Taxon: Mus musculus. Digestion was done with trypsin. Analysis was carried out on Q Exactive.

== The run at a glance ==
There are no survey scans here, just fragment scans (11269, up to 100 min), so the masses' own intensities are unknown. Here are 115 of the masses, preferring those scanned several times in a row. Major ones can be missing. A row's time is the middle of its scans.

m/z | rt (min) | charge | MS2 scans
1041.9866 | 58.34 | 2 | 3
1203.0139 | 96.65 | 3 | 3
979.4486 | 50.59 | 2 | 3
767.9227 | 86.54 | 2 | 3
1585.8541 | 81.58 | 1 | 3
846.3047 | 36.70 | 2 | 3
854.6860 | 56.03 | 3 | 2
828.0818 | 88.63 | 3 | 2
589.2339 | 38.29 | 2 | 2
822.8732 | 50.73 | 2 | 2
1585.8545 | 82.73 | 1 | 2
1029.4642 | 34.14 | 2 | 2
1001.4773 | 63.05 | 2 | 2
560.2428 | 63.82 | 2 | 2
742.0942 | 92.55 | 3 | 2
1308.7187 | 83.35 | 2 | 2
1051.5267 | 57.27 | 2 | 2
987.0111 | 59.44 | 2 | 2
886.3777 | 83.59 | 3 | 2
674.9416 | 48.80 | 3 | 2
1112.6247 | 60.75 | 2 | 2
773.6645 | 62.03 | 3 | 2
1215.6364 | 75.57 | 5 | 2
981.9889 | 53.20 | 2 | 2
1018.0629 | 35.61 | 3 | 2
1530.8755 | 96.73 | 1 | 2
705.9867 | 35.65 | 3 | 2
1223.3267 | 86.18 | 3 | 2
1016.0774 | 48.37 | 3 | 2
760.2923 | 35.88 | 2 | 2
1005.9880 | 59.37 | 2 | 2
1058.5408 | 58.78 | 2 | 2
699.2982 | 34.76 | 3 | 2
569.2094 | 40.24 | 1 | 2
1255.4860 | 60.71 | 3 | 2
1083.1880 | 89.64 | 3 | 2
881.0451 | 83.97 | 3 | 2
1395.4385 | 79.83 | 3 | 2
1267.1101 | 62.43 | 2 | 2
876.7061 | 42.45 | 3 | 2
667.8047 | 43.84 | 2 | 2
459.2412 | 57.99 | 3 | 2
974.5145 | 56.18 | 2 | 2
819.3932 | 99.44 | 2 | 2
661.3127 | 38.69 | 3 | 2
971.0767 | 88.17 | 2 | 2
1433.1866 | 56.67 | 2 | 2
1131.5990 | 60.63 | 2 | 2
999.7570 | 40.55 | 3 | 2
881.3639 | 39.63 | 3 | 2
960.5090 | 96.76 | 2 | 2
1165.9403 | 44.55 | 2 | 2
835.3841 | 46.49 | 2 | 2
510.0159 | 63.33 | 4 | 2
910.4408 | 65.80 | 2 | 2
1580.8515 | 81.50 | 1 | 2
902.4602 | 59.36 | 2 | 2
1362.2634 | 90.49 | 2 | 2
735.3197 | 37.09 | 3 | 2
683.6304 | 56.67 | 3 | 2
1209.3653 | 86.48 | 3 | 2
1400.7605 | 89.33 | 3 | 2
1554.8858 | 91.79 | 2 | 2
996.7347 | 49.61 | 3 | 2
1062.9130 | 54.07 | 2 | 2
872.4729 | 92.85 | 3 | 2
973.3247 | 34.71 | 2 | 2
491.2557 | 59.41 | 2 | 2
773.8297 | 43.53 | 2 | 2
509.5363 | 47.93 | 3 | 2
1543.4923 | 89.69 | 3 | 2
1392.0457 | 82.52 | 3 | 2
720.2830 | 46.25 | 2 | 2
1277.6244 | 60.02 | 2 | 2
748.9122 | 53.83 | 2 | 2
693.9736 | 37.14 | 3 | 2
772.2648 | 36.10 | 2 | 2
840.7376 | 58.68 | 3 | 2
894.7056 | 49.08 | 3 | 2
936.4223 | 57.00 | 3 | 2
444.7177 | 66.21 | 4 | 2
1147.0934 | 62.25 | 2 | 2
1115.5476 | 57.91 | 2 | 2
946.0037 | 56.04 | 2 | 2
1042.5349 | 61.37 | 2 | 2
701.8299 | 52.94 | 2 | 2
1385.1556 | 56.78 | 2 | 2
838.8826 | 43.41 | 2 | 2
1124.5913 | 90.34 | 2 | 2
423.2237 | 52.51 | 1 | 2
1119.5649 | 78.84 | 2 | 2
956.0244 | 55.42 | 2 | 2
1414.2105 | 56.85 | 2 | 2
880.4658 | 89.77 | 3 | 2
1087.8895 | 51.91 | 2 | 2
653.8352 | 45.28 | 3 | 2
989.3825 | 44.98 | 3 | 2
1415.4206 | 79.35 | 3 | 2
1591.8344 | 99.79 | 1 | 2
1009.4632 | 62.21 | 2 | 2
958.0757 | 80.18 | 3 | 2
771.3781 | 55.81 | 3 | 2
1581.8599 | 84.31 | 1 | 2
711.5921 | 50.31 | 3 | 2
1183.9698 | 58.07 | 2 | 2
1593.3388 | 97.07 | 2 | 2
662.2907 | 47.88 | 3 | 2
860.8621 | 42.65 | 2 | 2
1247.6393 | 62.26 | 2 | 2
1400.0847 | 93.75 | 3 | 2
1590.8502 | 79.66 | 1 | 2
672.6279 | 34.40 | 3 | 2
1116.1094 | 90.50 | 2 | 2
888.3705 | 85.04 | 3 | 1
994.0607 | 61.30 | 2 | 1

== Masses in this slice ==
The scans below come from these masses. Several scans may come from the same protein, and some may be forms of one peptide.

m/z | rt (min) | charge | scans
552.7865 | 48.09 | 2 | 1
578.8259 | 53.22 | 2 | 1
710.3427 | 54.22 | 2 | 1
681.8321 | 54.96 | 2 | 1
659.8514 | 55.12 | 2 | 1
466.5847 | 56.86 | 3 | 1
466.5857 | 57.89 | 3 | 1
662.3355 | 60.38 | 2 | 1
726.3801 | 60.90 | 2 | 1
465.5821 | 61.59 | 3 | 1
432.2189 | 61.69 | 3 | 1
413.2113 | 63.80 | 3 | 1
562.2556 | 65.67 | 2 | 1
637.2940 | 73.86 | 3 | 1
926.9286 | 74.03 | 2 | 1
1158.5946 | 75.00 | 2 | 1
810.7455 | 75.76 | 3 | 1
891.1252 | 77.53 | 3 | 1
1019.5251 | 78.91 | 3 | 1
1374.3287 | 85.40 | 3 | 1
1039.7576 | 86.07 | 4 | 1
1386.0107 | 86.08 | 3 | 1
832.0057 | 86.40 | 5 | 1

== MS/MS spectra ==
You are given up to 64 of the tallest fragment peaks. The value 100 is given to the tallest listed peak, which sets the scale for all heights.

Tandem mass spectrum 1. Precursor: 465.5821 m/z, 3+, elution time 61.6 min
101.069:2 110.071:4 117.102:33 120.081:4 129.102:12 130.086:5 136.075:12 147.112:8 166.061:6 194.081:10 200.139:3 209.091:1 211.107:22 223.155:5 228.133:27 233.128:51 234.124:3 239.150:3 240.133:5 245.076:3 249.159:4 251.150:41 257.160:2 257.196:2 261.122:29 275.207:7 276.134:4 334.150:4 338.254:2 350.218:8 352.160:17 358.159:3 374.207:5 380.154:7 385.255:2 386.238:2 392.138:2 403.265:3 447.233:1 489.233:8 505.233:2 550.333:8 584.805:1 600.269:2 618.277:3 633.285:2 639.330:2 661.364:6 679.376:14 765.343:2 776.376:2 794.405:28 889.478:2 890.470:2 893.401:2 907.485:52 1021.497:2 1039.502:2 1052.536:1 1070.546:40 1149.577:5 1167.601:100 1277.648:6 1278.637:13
Proposed peptide: VQPYLDEFQKK
Certainty: 0.99
Protein: Apolipoprotein A-I (Apoa1, Q00623)
Explained peaks: 101.069 is imm(Q), 120.081 is imm(F), 129.102 is y1-H2O, 130.086 is y1-NH3, 136.075 is imm(Y), 147.112 is y1, 200.139 is a2, 211.107 is b2-NH3, 228.133 is b2, 233.128 is internal PY-CO, 245.076 is internal DE, 257.160 is internal QK, 257.196 is y2-H2O, 261.122 is internal PY, 275.207 is y2, 276.134 is internal FQ, 358.159 is internal LDE, 374.207 is internal PYL, 385.255 is y3-H2O, 386.238 is y3-NH3, 403.265 is y3, 489.233 is internal PYLD, 550.333 is y4, 618.277 is internal PYLDE, 639.330 is y10-H2O++, 661.364 is y5-H2O, 679.376 is y5, 765.343 is internal PYLDEF, 794.405 is y6, 889.478 is y7-H2O, 907.485 is y7, 1052.536 is y8-H2O, 1070.546 is y8, 1167.601 is y9, 1277.648 is y10-H2O, 1278.637 is y10-NH3

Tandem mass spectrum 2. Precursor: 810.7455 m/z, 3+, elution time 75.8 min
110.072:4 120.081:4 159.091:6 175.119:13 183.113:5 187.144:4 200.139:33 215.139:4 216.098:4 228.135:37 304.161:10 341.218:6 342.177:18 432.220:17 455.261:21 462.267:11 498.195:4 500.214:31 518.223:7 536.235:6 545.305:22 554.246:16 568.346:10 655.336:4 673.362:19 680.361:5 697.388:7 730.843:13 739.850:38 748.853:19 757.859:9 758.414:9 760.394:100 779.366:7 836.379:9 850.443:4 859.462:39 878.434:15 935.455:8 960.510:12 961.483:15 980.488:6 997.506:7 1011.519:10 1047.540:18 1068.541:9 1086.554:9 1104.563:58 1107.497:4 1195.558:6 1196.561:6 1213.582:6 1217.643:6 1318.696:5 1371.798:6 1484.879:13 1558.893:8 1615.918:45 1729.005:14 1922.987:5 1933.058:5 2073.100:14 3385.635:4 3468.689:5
Proposed peptide: NLNLLENWDTLGSTVSQLQER
Certainty: 0.99
Protein: Apolipoprotein A-I (Apoa1, Q00623)
Explained peaks: 159.091 is imm(W), 175.119 is y1, 187.144 is internal TL-CO, 200.139 is a2, 215.139 is internal TL, 216.098 is internal SQ, 228.135 is b2, 304.161 is y2, 341.218 is internal LNL, 342.177 is b3, 432.220 is y3, 455.261 is b4, 545.305 is y4, 568.346 is b5, 673.362 is y5, 680.361 is b6-NH3, 697.388 is b6, 760.394 is y6, 859.462 is y7, 960.510 is y8, 980.488 is b8-NH3, 997.506 is b8, 1047.540 is y9, 1086.554 is y10-H2O, 1104.563 is y10, 1196.561 is b10-NH3, 1213.582 is b10, 1217.643 is y11, 1318.696 is y12

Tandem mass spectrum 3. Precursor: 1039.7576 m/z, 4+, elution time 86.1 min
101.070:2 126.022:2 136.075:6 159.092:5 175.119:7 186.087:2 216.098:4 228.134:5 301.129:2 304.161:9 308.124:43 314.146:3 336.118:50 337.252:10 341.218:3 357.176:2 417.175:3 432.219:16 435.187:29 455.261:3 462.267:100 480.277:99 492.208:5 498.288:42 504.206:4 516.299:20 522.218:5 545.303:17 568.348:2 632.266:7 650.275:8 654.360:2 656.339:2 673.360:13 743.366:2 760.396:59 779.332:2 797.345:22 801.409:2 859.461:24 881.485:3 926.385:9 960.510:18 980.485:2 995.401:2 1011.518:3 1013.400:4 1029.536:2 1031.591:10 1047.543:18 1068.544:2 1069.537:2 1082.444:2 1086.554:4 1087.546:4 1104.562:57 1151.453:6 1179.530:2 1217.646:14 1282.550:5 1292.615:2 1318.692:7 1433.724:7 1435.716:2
Against scan 2, the neutral mass is about 1725.79 Da heavier. Shared peaks include scan 2's y5, y6, y7, y8, y9, y10, y11 and y12.
Proposed peptide: [+57.0215]-DYVSQFESSSLGQQLNLNLLENWDTLGSTVSQLQER
Certainty: 0.65
Other possibilities: D[+57.0215]YVSQFESSSLGQQLNLNLLENWDTLGSTVSQLQER 0.05
Protein: Apolipoprotein A-I (Apoa1, Q00623), if the peptide is right
Explained peaks under the best match: 101.070 is imm(Q), 136.075 is imm(Y), 159.092 is imm(W), 175.119 is y1, 186.087 is internal GQ, 216.098 is internal SQ, 228.134 is internal LN, 301.129 is internal NW, 304.161 is y2, 308.124 is a2, 314.146 is internal GQQ, 336.118 is b2, 341.218 is internal LNL, 357.176 is internal LEN, 417.175 is b3-H2O, 432.219 is y3, 435.187 is b3, 455.261 is internal LNLN, 492.208 is internal SQFE, 504.206 is b4-H2O, 522.218 is b4, 545.303 is y4, 632.266 is b5-H2O, 650.275 is b5, 656.339 is y5-NH3, 673.360 is y5, 743.366 is y6-NH3, 760.396 is y6, 779.332 is b6-H2O, 797.345 is b6, 859.461 is y7, 926.385 is b7, 960.510 is y8, 995.401 is b8-H2O, 1029.536 is y9-H2O, 1047.543 is y9, 1082.444 is b9-H2O, 1086.554 is y10-H2O, 1087.546 is y10-NH3, 1104.562 is y10, 1217.646 is y11, 1282.550 is b11-H2O, 1318.692 is y12, 1433.724 is y13

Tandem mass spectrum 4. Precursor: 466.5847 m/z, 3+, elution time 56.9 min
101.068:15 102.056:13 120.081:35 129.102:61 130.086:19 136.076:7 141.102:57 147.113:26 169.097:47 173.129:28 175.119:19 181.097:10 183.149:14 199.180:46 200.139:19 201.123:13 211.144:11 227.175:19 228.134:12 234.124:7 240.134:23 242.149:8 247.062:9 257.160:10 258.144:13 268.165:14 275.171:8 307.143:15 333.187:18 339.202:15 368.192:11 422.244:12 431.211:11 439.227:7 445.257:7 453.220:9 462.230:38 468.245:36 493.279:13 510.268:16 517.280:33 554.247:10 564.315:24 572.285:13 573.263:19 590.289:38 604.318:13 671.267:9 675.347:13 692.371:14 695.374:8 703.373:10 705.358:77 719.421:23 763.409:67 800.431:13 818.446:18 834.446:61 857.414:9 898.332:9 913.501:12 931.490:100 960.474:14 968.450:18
Proposed peptide: [+57.0215]-VAPLGAELQESAR
Certainty: 0.65
Protein: Apolipoprotein A-I (Apoa1, Q00623), if the peptide is right
Explained peaks: 102.056 is imm(E), 129.102 is a1, 175.119 is y1, 200.139 is a2, 228.134 is b2, 333.187 is y3, 462.230 is y4, 573.263 is y5-NH3, 590.289 is y5, 695.374 is b7, 703.373 is y6, 960.474 is y9

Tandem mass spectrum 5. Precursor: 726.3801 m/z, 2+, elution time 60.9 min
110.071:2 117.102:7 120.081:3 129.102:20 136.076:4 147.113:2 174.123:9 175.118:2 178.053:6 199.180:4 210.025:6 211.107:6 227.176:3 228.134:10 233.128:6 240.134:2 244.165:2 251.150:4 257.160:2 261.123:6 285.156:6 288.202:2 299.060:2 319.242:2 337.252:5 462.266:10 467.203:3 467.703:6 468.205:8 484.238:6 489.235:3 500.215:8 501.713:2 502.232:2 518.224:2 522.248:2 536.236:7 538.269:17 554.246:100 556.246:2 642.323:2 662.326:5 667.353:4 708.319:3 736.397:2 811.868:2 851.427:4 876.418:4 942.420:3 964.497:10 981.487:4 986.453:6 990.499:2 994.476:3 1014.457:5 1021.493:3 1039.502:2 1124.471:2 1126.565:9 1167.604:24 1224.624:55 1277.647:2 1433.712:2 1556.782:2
Proposed peptide: VQPYLDEFQK[+57.0215]K
Certainty: 0.45
Other possibilities: VQPYLDE[+57.0215]FQKK 0.25
Protein: Apolipoprotein A-I (Apoa1, Q00623), if the peptide is right
Explained peaks under the best match: 120.081 is imm(F), 129.102 is y1-H2O, 136.076 is imm(Y), 147.113 is y1, 211.107 is b2-NH3, 228.134 is b2, 489.235 is internal PYLD, 736.397 is y5, 851.427 is y6, 1224.624 is y9

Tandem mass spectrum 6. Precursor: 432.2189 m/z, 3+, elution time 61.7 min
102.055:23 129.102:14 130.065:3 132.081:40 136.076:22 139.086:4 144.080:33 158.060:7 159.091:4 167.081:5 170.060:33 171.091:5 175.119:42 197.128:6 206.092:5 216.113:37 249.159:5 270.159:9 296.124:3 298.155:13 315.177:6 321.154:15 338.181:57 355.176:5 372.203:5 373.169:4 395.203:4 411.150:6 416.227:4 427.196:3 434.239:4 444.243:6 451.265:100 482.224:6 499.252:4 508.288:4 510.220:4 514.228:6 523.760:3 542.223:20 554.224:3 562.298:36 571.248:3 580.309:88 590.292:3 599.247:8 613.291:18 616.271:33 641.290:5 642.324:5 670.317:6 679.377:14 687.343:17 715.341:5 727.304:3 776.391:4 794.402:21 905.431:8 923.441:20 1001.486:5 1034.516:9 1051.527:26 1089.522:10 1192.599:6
Proposed peptide: [+57.0215]-WKEDVELYR
Certainty: 0.55
Other possibilities: WK[+57.0215]EDVELYR 0.20
Protein: Apolipoprotein A-I (Apoa1, Q00623), if the peptide is right
Explained peaks under the best match: 102.055 is imm(E), 136.076 is imm(Y), 159.091 is imm(W), 175.119 is y1, 216.113 is a1, 321.154 is y2-NH3, 338.181 is y2, 355.176 is b2-NH3, 372.203 is b2, 373.169 is internal KED, 434.239 is y3-NH3, 451.265 is y3, 562.298 is y4-H2O, 580.309 is y4, 599.247 is b4-NH3, 616.271 is b4, 679.377 is y5, 687.343 is a5, 715.341 is b5, 776.391 is y6-H2O, 794.402 is y6, 905.431 is y7-H2O, 923.441 is y7, 1034.516 is y8-NH3

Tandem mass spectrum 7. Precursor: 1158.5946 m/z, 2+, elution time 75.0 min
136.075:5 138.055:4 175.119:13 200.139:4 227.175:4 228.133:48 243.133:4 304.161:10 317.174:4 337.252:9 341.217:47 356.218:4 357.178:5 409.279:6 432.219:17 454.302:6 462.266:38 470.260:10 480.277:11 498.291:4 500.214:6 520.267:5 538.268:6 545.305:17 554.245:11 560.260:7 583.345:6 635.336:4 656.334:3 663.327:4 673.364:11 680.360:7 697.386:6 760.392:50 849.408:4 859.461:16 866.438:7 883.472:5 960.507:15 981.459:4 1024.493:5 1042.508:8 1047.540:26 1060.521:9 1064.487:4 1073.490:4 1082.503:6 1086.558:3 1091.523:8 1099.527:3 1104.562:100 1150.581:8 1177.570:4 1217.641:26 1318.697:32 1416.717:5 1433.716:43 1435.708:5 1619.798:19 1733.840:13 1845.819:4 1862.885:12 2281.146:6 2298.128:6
Against scan 2, the neutral mass is about 114.04 Da lighter. Shared peaks include scan 2's y5, y6, y7, y8, y9, y10, y11 and y12. Shifted by that mass: that scan's b3 to 228.133 (b2 here), b4 to 341.217 (b3 here), b5 to 454.302 (b4 here), b6 to 583.345 (b5 here), b8 to 883.472 (b7 here).
Proposed peptide: LNLLENWDTLGSTVSQLQER
Certainty: 0.99
Protein: Apolipoprotein A-I (Apoa1, Q00623)
Explained peaks: 175.119 is y1, 200.139 is a2, 227.175 is internal LL, 228.133 is b2, 243.133 is internal LE, 304.161 is y2, 341.217 is b3, 356.218 is internal LLE, 357.178 is internal LEN, 432.219 is y3, 454.302 is b4, 470.260 is internal NLLE, 545.305 is y4, 583.345 is b5, 656.334 is y5-NH3, 673.364 is y5, 680.360 is b6-NH3, 697.386 is b6, 760.392 is y6, 859.461 is y7, 866.438 is b7-NH3, 883.472 is b7, 960.507 is y8, 981.459 is b8-NH3, 1047.540 is y9, 1082.503 is b9-NH3, 1086.558 is y10-H2O, 1104.562 is y10, 1217.641 is y11, 1318.697 is y12, 1433.716 is y13, 1619.798 is y14, 1733.840 is y15, 1862.885 is y16

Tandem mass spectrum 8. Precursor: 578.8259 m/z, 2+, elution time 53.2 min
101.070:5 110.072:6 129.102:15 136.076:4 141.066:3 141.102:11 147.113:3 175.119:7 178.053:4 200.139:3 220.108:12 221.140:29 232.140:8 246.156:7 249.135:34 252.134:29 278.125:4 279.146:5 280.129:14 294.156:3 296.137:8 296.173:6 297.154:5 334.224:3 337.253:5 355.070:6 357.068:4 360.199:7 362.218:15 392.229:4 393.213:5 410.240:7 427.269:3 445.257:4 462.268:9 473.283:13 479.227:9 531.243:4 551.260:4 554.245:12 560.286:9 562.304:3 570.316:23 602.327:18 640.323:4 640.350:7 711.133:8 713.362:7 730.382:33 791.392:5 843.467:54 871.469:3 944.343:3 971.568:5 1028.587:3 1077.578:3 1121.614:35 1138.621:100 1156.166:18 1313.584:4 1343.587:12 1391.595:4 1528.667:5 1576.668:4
Proposed peptide: [+57.0215]-QKLQELQGR
Certainty: 0.65
Other possibilities: QK[+57.0215]LQELQGR 0.10
Protein: Apolipoprotein A-I (Apoa1, Q00623), if the peptide is right
Explained peaks under the best match: 101.070 is imm(Q), 175.119 is y1, 232.140 is y2, 296.173 is b2-H2O, 297.154 is b2-NH3, 360.199 is y3, 410.240 is b3-NH3, 427.269 is b3, 473.283 is y4, 570.316 is precursor-NH3++, 602.327 is y5, 713.362 is y6-NH3, 730.382 is y6, 843.467 is y7, 971.568 is y8

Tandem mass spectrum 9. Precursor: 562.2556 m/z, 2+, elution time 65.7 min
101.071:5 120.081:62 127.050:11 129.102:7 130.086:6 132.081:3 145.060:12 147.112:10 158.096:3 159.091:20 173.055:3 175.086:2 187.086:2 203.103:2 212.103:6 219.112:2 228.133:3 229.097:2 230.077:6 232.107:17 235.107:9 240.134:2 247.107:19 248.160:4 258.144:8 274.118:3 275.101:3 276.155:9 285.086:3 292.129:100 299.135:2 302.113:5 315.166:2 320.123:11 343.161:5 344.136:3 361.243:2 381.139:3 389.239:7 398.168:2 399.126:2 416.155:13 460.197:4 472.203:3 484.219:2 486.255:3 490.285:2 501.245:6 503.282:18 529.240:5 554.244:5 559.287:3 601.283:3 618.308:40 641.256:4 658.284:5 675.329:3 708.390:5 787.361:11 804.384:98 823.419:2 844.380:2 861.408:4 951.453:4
Proposed peptide: [+57.0215]-DFWDNLEK
Certainty: 0.70
Other possibilities: D[+57.0215]FWDNLEK 0.20
Protein: Apolipoprotein A-I (Apoa1, Q00623)
Explained peaks under the best match: 120.081 is imm(F), 129.102 is y1-H2O, 130.086 is y1-NH3, 145.060 is a1, 147.112 is y1, 159.091 is imm(W), 173.055 is b1, 228.133 is internal NL, 230.077 is internal DN, 258.144 is y2-H2O, 276.155 is y2, 292.129 is a2, 302.113 is b2-H2O, 320.123 is b2, 343.161 is internal DNL, 389.239 is y3, 416.155 is internal WDN, 472.203 is internal DNLE, 486.255 is y4-NH3, 503.282 is y4, 529.240 is internal WDNL, 601.283 is y5-NH3, 618.308 is y5, 787.361 is y6-NH3, 804.384 is y6, 951.453 is y7

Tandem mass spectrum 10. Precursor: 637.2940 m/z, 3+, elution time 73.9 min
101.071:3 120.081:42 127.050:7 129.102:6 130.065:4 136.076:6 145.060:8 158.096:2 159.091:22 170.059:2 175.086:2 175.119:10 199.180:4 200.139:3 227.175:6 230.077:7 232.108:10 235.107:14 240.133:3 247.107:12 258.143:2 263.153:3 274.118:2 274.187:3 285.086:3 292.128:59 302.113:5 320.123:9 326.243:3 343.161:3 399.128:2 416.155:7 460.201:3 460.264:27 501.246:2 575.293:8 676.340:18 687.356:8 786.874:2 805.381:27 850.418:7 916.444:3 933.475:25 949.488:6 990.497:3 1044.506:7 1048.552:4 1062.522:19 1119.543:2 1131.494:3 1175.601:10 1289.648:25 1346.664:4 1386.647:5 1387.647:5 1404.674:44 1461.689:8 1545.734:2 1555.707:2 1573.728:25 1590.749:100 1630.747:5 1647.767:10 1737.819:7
Proposed peptide: [+57.0215]-DFWDNLEKETDWVR
Certainty: 0.60
Other possibilities: D[+57.0215]FWDNLEKETDWVR 0.25
Protein: Apolipoprotein A-I (Apoa1, Q00623)
Explained peaks under the best match: 120.081 is imm(F), 145.060 is a1, 159.091 is imm(W), 175.119 is y1, 230.077 is internal DN, 240.133 is internal EK-H2O, 258.143 is internal EK, 274.187 is y2, 292.128 is a2, 302.113 is b2-H2O, 320.123 is b2, 343.161 is internal DNL, 416.155 is internal WDN, 460.264 is y3, 575.293 is y4, 676.340 is y5, 786.874 is y12-H2O++, 805.381 is y6, 916.444 is y7-NH3, 933.475 is y7, 1044.506 is y8-H2O, 1062.522 is y8, 1175.601 is y9, 1289.648 is y10, 1387.647 is y11-NH3, 1404.674 is y11, 1573.728 is y12-NH3, 1590.749 is y12, 1737.819 is y13

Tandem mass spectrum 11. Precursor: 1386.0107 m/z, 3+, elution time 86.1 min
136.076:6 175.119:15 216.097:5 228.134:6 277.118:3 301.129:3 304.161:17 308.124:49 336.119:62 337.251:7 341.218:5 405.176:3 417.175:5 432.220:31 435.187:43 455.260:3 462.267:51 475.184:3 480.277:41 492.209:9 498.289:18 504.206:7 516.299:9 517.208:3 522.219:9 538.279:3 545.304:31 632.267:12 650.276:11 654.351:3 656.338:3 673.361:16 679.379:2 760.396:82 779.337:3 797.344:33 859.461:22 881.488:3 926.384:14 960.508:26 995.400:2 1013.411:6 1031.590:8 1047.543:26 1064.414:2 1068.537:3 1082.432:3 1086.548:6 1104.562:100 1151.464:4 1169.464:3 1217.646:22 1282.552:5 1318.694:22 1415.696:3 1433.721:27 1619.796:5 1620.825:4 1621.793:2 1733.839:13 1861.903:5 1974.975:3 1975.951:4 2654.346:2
Compared with scan 2, the neutral mass is about 1725.80 Da heavier. The peaks in common include that scan's y5, y6, y7, y8, y9, y10, y11 and y12.
Proposed peptide: [+57.0215]-DYVSQFESSSLGQQLNLNLLENWDTLGSTVSQLQER
Certainty: 0.65
Other possibilities: D[+57.0215]YVSQFESSSLGQQLNLNLLENWDTLGSTVSQLQER 0.10
Protein: Apolipoprotein A-I (Apoa1, Q00623), if the peptide is right
Explained peaks under the best match: 136.076 is imm(Y), 175.119 is y1, 216.097 is internal SQ, 228.134 is internal LN, 277.118 is internal FE, 301.129 is internal NW, 304.161 is y2, 308.124 is a2, 336.119 is b2, 341.218 is internal LNL, 405.176 is internal QFE, 417.175 is b3-H2O, 432.220 is y3, 435.187 is b3, 455.260 is internal LNLN, 492.209 is internal SQFE, 504.206 is b4-H2O, 522.219 is b4, 545.304 is y4, 632.267 is b5-H2O, 650.276 is b5, 656.338 is y5-NH3, 673.361 is y5, 760.396 is y6, 779.337 is b6-H2O, 797.344 is b6, 859.461 is y7, 926.384 is b7, 960.508 is y8, 995.400 is b8-H2O, 1013.411 is b8, 1047.543 is y9, 1082.432 is b9-H2O, 1086.548 is y10-H2O, 1104.562 is y10, 1169.464 is b10-H2O, 1217.646 is y11, 1282.552 is b11-H2O, 1318.694 is y12, 1433.721 is y13, 1619.796 is y14, 1733.839 is y15, 2654.346 is y23-NH3

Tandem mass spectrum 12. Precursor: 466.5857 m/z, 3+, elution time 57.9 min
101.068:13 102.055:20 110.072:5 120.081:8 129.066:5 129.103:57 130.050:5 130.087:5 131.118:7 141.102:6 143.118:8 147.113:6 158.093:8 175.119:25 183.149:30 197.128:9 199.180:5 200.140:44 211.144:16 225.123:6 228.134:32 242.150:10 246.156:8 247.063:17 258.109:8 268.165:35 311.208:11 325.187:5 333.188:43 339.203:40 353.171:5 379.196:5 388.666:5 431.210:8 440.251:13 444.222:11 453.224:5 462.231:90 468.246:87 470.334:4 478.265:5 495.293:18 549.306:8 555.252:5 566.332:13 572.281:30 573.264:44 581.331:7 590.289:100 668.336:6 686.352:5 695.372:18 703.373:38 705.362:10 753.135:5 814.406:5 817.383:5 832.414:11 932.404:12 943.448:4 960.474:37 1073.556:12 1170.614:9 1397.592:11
Proposed peptide: [+57.0215]-VAPLGAELQESAR
Certainty: 0.70
Protein: Apolipoprotein A-I (Apoa1, Q00623), if the peptide is right
Explained peaks: 102.055 is imm(E), 129.066 is internal GA, 129.103 is a1, 158.093 is y1-NH3, 175.119 is y1, 183.149 is internal PL-CO, 200.140 is a2, 211.144 is internal PL, 228.134 is b2, 242.150 is internal LQ, 246.156 is y2, 258.109 is internal QE, 268.165 is internal PLG, 325.187 is b3, 333.188 is y3, 339.203 is internal APLG, 444.222 is y4-H2O, 462.231 is y4, 468.246 is internal PLGAE, 495.293 is b5, 566.332 is b6, 572.281 is y5-H2O, 573.264 is y5-NH3, 581.331 is internal PLGAEL, 590.289 is y5, 686.352 is y6-NH3, 695.372 is b7, 703.373 is y6, 814.406 is y7-H2O, 832.414 is y7, 943.448 is y9-NH3, 960.474 is y9, 1073.556 is y10, 1170.614 is y11

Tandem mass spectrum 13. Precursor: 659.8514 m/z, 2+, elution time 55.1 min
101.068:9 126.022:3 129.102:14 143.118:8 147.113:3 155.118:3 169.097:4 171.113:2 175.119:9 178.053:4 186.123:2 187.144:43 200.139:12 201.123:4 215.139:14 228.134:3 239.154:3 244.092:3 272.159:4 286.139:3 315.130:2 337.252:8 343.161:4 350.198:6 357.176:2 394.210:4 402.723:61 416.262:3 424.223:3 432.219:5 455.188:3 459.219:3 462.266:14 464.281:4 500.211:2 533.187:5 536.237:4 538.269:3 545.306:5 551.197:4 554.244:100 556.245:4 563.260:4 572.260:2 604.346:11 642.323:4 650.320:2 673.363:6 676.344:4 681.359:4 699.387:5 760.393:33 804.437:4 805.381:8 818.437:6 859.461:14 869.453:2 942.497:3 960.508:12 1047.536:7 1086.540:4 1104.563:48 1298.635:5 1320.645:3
Compared with scan 7, the neutral mass is about 997.49 Da lighter. Recurring here: that scan's y3, y4, y5, y6, y7, y8, y9 and y10.
Proposed peptide: TLGSTVSQLQER
Certainty: 0.99
Protein: Apolipoprotein A-I (Apoa1, Q00623)
Explained peaks: 175.119 is y1, 187.144 is a2, 215.139 is b2, 272.159 is b3, 432.219 is y3, 545.306 is y4, 673.363 is y5, 760.393 is y6, 859.461 is y7, 942.497 is y8-H2O, 960.508 is y8, 1047.536 is y9, 1104.563 is y10

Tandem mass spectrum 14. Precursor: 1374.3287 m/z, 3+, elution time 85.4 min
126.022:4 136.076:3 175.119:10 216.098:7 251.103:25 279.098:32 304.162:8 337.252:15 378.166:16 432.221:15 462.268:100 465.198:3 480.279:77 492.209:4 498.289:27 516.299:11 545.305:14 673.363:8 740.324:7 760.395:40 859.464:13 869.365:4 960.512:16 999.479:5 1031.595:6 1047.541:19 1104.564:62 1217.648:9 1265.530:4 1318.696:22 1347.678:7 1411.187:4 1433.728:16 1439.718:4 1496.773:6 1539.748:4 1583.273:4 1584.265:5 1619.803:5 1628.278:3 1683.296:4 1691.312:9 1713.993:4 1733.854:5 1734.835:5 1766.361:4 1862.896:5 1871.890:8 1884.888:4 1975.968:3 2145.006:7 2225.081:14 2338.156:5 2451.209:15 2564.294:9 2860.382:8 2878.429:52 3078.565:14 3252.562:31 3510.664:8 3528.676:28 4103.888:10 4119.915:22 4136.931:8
Against scan 2, the neutral mass is about 1690.75 Da heavier. The peaks in common include that scan's y5, y6, y7, y8, y9, y10, y11 and y12.
Proposed peptide: DYVSQFESSSLGQQLNLNLLENWDTLGSTVSQLQER with a sodium ion in place of a proton (+21.982 Da) (unlocalised)
Certainty: 0.90
Protein: Apolipoprotein A-I (Apoa1, Q00623)
Explained peaks: 136.076 is imm(Y), 175.119 is y1, 216.098 is internal SQ, 251.103 is a2, 279.098 is b2, 304.162 is y2, 378.166 is b3, 432.221 is y3, 465.198 is b4, 492.209 is internal SQFE, 545.305 is y4, 673.363 is y5, 740.324 is b6, 760.395 is y6, 859.464 is y7, 869.365 is b7, 960.512 is y8, 999.479 is y17++, 1047.541 is y9, 1104.564 is y10, 1217.648 is y11, 1318.696 is y12, 1433.728 is y13, 1439.718 is y25++, 1619.803 is y14, 1733.854 is y15, 2225.081 is y19, 2338.156 is y20, 2878.429 is y25, 3078.565 is y27

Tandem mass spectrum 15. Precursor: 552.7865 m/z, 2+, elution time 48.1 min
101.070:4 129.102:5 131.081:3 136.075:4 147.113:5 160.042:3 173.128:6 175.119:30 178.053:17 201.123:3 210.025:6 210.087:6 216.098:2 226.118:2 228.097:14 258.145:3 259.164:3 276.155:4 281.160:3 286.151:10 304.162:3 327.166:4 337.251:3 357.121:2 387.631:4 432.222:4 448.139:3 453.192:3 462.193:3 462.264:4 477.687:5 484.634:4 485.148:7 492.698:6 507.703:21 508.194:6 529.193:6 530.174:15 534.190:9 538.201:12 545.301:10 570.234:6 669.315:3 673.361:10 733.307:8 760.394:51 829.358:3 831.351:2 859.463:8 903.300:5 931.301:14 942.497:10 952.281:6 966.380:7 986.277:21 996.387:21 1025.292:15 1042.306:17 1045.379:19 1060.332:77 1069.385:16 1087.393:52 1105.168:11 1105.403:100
Compared with scan 13, the neutral mass is about 214.13 Da lighter. Recurring here: that scan's y1, y3, y4, y6 and y7.
Proposed peptide: GSTVSQLQER
Certainty: 0.99
Protein: Apolipoprotein A-I (Apoa1, Q00623)
Explained peaks: 101.070 is imm(Q), 175.119 is y1, 228.097 is b3-H2O, 286.151 is y2-H2O, 304.162 is y2, 327.166 is b4-H2O, 432.222 is y3, 545.301 is y4, 760.394 is y6, 859.463 is y7, 942.497 is y8-H2O

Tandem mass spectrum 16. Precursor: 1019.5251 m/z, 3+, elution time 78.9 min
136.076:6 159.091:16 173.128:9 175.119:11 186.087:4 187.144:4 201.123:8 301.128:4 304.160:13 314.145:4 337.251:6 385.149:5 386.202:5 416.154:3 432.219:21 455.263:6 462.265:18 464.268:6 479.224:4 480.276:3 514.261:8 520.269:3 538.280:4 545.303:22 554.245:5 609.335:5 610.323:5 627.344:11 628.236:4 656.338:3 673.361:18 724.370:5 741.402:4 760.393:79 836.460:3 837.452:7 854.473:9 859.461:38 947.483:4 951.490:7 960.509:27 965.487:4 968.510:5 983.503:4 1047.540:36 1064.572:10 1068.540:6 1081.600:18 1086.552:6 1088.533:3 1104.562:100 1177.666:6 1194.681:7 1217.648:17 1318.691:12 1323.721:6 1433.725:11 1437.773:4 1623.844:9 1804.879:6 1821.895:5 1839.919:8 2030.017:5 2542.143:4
Relative to scan 2, this peptide measures about 626.34 Da heavier. Recurring here: that scan's y5, y6, y7, y8, y9, y10, y11 and y12. Moved by the same mass: that scan's b2 to 854.473 (b8 here), b3 to 968.510 (b9 here), b4 to 1081.600 (b10 here), b5 to 1194.681 (b11 here), b6 to 1323.721 (b12 here).
Proposed peptide: SLGQQLNLNLLENWDTLGSTVSQLQER
Certainty: 0.99
Protein: Apolipoprotein A-I (Apoa1, Q00623)
Explained peaks: 159.091 is imm(W), 173.128 is a2, 175.119 is y1, 186.087 is internal GQ, 201.123 is b2, 301.128 is internal NW, 304.160 is y2, 314.145 is internal GQQ, 386.202 is b4, 416.154 is internal NWD, 432.219 is y3, 455.263 is internal LNLN, 514.261 is b5, 545.303 is y4, 610.323 is b6-NH3, 627.344 is b6, 656.338 is y5-NH3, 673.361 is y5, 760.393 is y6, 836.460 is b8-H2O, 837.452 is b8-NH3, 854.473 is b8, 859.461 is y7, 951.490 is b9-NH3, 960.509 is y8, 968.510 is b9, 1047.540 is y9, 1064.572 is b10-NH3, 1081.600 is b10, 1086.552 is y10-H2O, 1104.562 is y10, 1194.681 is b11, 1217.648 is y11, 1318.691 is y12, 1323.721 is b12, 1433.725 is y13, 1437.773 is b13, 1623.844 is b14, 1821.895 is b16-H2O, 1839.919 is b16

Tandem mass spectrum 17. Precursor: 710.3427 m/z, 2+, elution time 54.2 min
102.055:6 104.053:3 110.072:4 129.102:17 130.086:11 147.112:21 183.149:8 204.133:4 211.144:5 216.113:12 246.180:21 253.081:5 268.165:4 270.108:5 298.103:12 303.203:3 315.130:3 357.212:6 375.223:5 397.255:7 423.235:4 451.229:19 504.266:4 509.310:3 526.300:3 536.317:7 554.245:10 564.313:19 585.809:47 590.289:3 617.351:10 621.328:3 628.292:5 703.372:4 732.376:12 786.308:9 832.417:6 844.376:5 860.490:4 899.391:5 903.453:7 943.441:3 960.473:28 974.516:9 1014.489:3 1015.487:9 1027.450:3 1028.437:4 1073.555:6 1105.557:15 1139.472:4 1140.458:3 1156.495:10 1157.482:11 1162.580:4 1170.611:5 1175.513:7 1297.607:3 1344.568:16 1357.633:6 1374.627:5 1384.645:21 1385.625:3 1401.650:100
Proposed peptide: [+57.0215]-QEMNKDLEEVK
Certainty: 0.50
Other possibilities: QE[+57.0215]MNKDLEEVK 0.25
Protein: Apolipoprotein A-I (Apoa1, Q00623), if the peptide is right
Explained peaks under the best match: 102.055 is imm(E), 104.053 is imm(M), 129.102 is y1-H2O, 130.086 is y1-NH3, 147.112 is y1, 246.180 is y2, 298.103 is b2-NH3, 315.130 is b2, 357.212 is y3-H2O, 375.223 is y3, 504.266 is y4, 617.351 is y5, 732.376 is y6, 786.308 is b6-NH3, 899.391 is b7-NH3, 974.516 is y8, 1027.450 is b8-H2O, 1028.437 is b8-NH3, 1105.557 is y9, 1156.495 is b9-H2O, 1157.482 is b9-NH3

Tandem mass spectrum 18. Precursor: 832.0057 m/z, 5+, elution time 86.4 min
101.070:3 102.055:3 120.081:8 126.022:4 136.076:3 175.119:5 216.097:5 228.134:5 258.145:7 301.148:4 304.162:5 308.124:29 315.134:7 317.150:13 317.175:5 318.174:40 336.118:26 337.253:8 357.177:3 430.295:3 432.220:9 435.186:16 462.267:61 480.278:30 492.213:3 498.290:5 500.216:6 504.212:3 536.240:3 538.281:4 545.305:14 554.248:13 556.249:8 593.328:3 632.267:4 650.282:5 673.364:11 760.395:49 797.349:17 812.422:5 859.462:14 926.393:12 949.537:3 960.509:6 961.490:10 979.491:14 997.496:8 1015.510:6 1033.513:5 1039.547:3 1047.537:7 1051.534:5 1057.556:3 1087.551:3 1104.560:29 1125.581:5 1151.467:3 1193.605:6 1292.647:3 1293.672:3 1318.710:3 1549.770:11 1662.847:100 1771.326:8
Proposed peptide: [+57.0215]-DYVSQFESSSLGQQLNLNLLENWDTLGSTVSQLQER
Certainty: 0.40
Protein: Apolipoprotein A-I (Apoa1, Q00623), if the peptide is right
Explained peaks: 101.070 is imm(Q), 102.055 is imm(E), 120.081 is imm(F), 136.076 is imm(Y), 175.119 is y1, 216.097 is internal SQ, 228.134 is internal LN, 258.145 is internal SLG, 304.162 is y2, 308.124 is a2, 336.118 is b2, 357.177 is internal LEN, 432.220 is y3, 435.186 is b3, 504.212 is b4-H2O, 545.305 is y4, 632.267 is b5-H2O, 650.282 is b5, 673.364 is y5, 760.395 is y6, 797.349 is b6, 859.462 is y7, 926.393 is b7, 960.509 is y8, 979.491 is y17-H2O++, 1047.537 is y9, 1087.551 is y10-NH3, 1104.560 is y10, 1318.710 is y12

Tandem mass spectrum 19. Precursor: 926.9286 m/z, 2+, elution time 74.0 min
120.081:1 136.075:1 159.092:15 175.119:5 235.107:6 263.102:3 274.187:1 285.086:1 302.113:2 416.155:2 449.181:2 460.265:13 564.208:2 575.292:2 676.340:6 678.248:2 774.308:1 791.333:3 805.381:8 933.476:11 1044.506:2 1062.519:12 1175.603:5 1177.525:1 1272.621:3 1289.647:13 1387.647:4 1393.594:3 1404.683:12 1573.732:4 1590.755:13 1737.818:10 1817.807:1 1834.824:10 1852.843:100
Proposed peptide: DFWDNLEKETDWVR
Certainty: 0.99
Protein: Apolipoprotein A-I (Apoa1, Q00623)
Explained peaks: 120.081 is imm(F), 159.092 is imm(W), 175.119 is y1, 235.107 is a2, 263.102 is b2, 274.187 is y2, 302.113 is internal WD, 416.155 is internal WDN, 449.181 is b3, 460.265 is y3, 564.208 is b4, 575.292 is y4, 676.340 is y5, 678.248 is b5, 774.308 is b6-NH3, 791.333 is b6, 805.381 is y6, 933.476 is y7, 1044.506 is y8-H2O, 1062.519 is y8, 1175.603 is y9, 1272.621 is y10-NH3, 1289.647 is y10, 1387.647 is y11-NH3, 1393.594 is b11, 1404.683 is y11, 1573.732 is y12-NH3, 1590.755 is y12, 1737.818 is y13, 1852.843 is precursor

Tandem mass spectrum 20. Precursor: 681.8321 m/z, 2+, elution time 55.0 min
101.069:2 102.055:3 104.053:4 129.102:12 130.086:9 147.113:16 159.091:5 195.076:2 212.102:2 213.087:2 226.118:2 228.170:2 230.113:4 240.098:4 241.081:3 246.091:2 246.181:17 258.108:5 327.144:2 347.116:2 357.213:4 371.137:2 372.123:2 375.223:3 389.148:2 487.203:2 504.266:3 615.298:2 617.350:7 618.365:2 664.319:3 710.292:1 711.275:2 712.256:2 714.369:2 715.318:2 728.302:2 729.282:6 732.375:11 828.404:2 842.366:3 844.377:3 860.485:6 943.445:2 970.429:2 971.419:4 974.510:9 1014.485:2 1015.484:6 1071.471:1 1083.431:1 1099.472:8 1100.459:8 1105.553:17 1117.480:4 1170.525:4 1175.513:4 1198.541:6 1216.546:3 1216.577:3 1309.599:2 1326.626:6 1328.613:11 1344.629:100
Proposed peptide: QEMNKDLEEVK
Certainty: 0.99
Protein: Apolipoprotein A-I (Apoa1, Q00623)
Explained peaks: 102.055 is imm(E), 104.053 is imm(M), 129.102 is y1-H2O, 130.086 is y1-NH3, 147.113 is y1, 228.170 is y2-H2O, 230.113 is a2, 240.098 is b2-H2O, 241.081 is b2-NH3, 246.091 is internal MN, 246.181 is y2, 258.108 is b2, 357.213 is y3-H2O, 371.137 is b3-H2O, 372.123 is b3-NH3, 375.223 is y3, 389.148 is b3, 487.203 is internal DLEE, 504.266 is y4, 617.350 is y5, 714.369 is y6-H2O, 728.302 is b6-H2O, 729.282 is b6-NH3, 732.375 is y6, 842.366 is b7-NH3, 970.429 is b8-H2O, 971.419 is b8-NH3, 974.510 is y8, 1099.472 is b9-H2O, 1100.459 is b9-NH3, 1105.553 is y9, 1117.480 is b9, 1198.541 is b10-H2O, 1216.546 is b10, 1216.577 is y10-H2O

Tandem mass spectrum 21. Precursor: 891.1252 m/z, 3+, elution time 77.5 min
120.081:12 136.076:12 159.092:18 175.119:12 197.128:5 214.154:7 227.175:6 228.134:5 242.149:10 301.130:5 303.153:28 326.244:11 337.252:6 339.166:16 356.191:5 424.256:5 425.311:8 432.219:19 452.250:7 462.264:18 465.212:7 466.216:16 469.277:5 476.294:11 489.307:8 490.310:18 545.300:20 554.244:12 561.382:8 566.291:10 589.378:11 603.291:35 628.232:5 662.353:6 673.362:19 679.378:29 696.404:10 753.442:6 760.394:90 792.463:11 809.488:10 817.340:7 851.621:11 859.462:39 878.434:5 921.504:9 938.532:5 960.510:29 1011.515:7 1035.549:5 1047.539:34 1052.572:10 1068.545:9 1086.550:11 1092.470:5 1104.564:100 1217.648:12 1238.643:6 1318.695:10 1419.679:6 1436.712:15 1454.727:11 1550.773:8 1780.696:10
Compared with scan 2, the neutral mass is about 241.14 Da heavier. Shared peaks include scan 2's y5, y6, y7, y8, y9, y10, y11 and y12. Shifted by that mass: scan 2's b2 to 469.277 (b4 here), b4 to 696.404 (b6 here), b5 to 809.488 (b7 here), b6 to 938.532 (b8 here), b8 to 1238.643 (b10 here).
Proposed peptide: QLNLNLLENWDTLGSTVSQLQER
Certainty: 0.99
Protein: Apolipoprotein A-I (Apoa1, Q00623)
Explained peaks: 159.092 is imm(W), 175.119 is y1, 214.154 is a2, 227.175 is internal LL, 228.134 is internal LN, 242.149 is b2, 301.130 is internal NW, 339.166 is b3-NH3, 356.191 is b3, 432.219 is y3, 452.250 is b4-NH3, 469.277 is b4, 545.300 is y4, 566.291 is b5-NH3, 673.362 is y5, 679.378 is b6-NH3, 696.404 is b6, 760.394 is y6, 792.463 is b7-NH3, 809.488 is b7, 859.462 is y7, 921.504 is b8-NH3, 938.532 is b8, 960.510 is y8, 1035.549 is b9-NH3, 1047.539 is y9, 1052.572 is b9, 1086.550 is y10-H2O, 1104.564 is y10, 1217.648 is y11, 1238.643 is b10, 1318.695 is y12, 1436.712 is b12-H2O, 1454.727 is b12, 1550.773 is b13-NH3

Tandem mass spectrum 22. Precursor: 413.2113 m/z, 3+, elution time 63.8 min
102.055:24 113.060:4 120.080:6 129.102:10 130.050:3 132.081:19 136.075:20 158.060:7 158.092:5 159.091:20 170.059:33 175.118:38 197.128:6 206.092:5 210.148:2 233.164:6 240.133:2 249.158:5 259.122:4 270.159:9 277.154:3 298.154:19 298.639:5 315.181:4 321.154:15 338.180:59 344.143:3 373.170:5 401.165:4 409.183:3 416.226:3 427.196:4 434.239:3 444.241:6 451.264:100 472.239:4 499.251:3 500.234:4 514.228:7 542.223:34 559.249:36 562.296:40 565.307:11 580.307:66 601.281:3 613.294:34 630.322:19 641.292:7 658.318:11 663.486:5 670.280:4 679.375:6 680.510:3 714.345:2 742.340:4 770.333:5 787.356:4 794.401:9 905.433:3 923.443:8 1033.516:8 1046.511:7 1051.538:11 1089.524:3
Proposed peptide: WKEDVELYR
Certainty: 0.99
Protein: Apolipoprotein A-I (Apoa1, Q00623)
Explained peaks: 102.055 is imm(E), 136.075 is imm(Y), 158.092 is b2++, 159.091 is imm(W), 175.118 is y1, 249.158 is internal LY-CO, 277.154 is internal LY, 298.154 is b2-NH3, 315.181 is b2, 321.154 is y2-NH3, 338.180 is y2, 344.143 is internal EDV, 373.170 is internal KED, 416.226 is a3, 427.196 is b3-NH3, 434.239 is y3-NH3, 451.264 is y3, 472.239 is internal KEDV, 542.223 is b4-NH3, 559.249 is b4, 562.296 is y4-H2O, 580.307 is y4, 630.322 is a5, 641.292 is b5-NH3, 658.318 is b5, 679.375 is y5, 770.333 is b6-NH3, 787.356 is b6, 794.401 is y6, 905.433 is y7-H2O, 923.443 is y7, 1051.538 is y8

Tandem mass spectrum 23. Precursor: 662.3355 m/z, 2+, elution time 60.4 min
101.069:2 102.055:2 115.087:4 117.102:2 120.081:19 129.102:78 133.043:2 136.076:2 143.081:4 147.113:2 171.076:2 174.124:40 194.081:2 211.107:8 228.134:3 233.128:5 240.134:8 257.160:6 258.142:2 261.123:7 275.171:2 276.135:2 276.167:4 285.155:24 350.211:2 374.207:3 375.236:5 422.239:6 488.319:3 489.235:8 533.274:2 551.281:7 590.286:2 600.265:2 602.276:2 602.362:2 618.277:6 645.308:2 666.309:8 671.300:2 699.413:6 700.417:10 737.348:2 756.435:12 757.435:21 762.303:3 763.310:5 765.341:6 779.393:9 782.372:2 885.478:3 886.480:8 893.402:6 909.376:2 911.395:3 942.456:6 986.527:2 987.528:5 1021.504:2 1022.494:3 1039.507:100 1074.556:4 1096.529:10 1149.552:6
Proposed peptide: unknown

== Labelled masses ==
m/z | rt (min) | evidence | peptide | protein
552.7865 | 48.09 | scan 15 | GSTVSQLQER | Apoa1
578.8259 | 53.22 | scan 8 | [+57.0215]-QKLQELQGR (uncertain) | Apoa1, if the peptide is right
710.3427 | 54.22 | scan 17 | [+57.0215]-QEMNKDLEEVK (only a guess) | Apoa1, if the peptide is right
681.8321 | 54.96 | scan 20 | QEMNKDLEEVK | Apoa1
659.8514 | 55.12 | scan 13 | TLGSTVSQLQER | Apoa1
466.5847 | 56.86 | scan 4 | [+57.0215]-VAPLGAELQESAR (uncertain) | Apoa1, if the peptide is right
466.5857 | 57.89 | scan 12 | [+57.0215]-VAPLGAELQESAR (uncertain) | Apoa1, if the peptide is right
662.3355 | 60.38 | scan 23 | unknown | -
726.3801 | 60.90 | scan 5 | VQPYLDEFQK[+57.0215]K (only a guess) | Apoa1, if the peptide is right
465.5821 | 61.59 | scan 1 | VQPYLDEFQKK | Apoa1
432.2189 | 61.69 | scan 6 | [+57.0215]-WKEDVELYR (uncertain) | Apoa1, if the peptide is right
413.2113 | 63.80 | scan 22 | WKEDVELYR | Apoa1
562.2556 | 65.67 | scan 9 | [+57.0215]-DFWDNLEK (site uncertain) | Apoa1
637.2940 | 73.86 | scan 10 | [+57.0215]-DFWDNLEKETDWVR (site uncertain) | Apoa1
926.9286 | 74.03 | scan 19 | DFWDNLEKETDWVR | Apoa1
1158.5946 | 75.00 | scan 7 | LNLLENWDTLGSTVSQLQER | Apoa1
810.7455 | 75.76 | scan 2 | NLNLLENWDTLGSTVSQLQER | Apoa1
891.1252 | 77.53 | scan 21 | QLNLNLLENWDTLGSTVSQLQER | Apoa1
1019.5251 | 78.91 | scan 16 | SLGQQLNLNLLENWDTLGSTVSQLQER | Apoa1
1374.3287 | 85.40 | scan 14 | DYVSQFESSSLGQQLNLNLLENWDTLGSTVSQLQER with a sodium ion in place of a proton (+21.982 Da) (unlocalised) | Apoa1
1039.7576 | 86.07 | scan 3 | [+57.0215]-DYVSQFESSSLGQQLNLNLLENWDTLGSTVSQLQER (uncertain) | Apoa1, if the peptide is right
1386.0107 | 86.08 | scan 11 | [+57.0215]-DYVSQFESSSLGQQLNLNLLENWDTLGSTVSQLQER (uncertain) | Apoa1, if the peptide is right
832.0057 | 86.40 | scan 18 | [+57.0215]-DYVSQFESSSLGQQLNLNLLENWDTLGSTVSQLQER (only a guess) | Apoa1, if the peptide is right

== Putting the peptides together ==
- Scans 1, 2, 7, 9, 10, 13, 14, 15, 16, 19, 20, 21 and 22: 12 peptides of Apolipoprotein A-I (Apoa1, Q00623). These scans cover residues 51-86, 93-117 and 120-139 of its 264 residues. Scans 3, 4, 5, 6, 8, 11, 12, 17 and 18 may belong here too.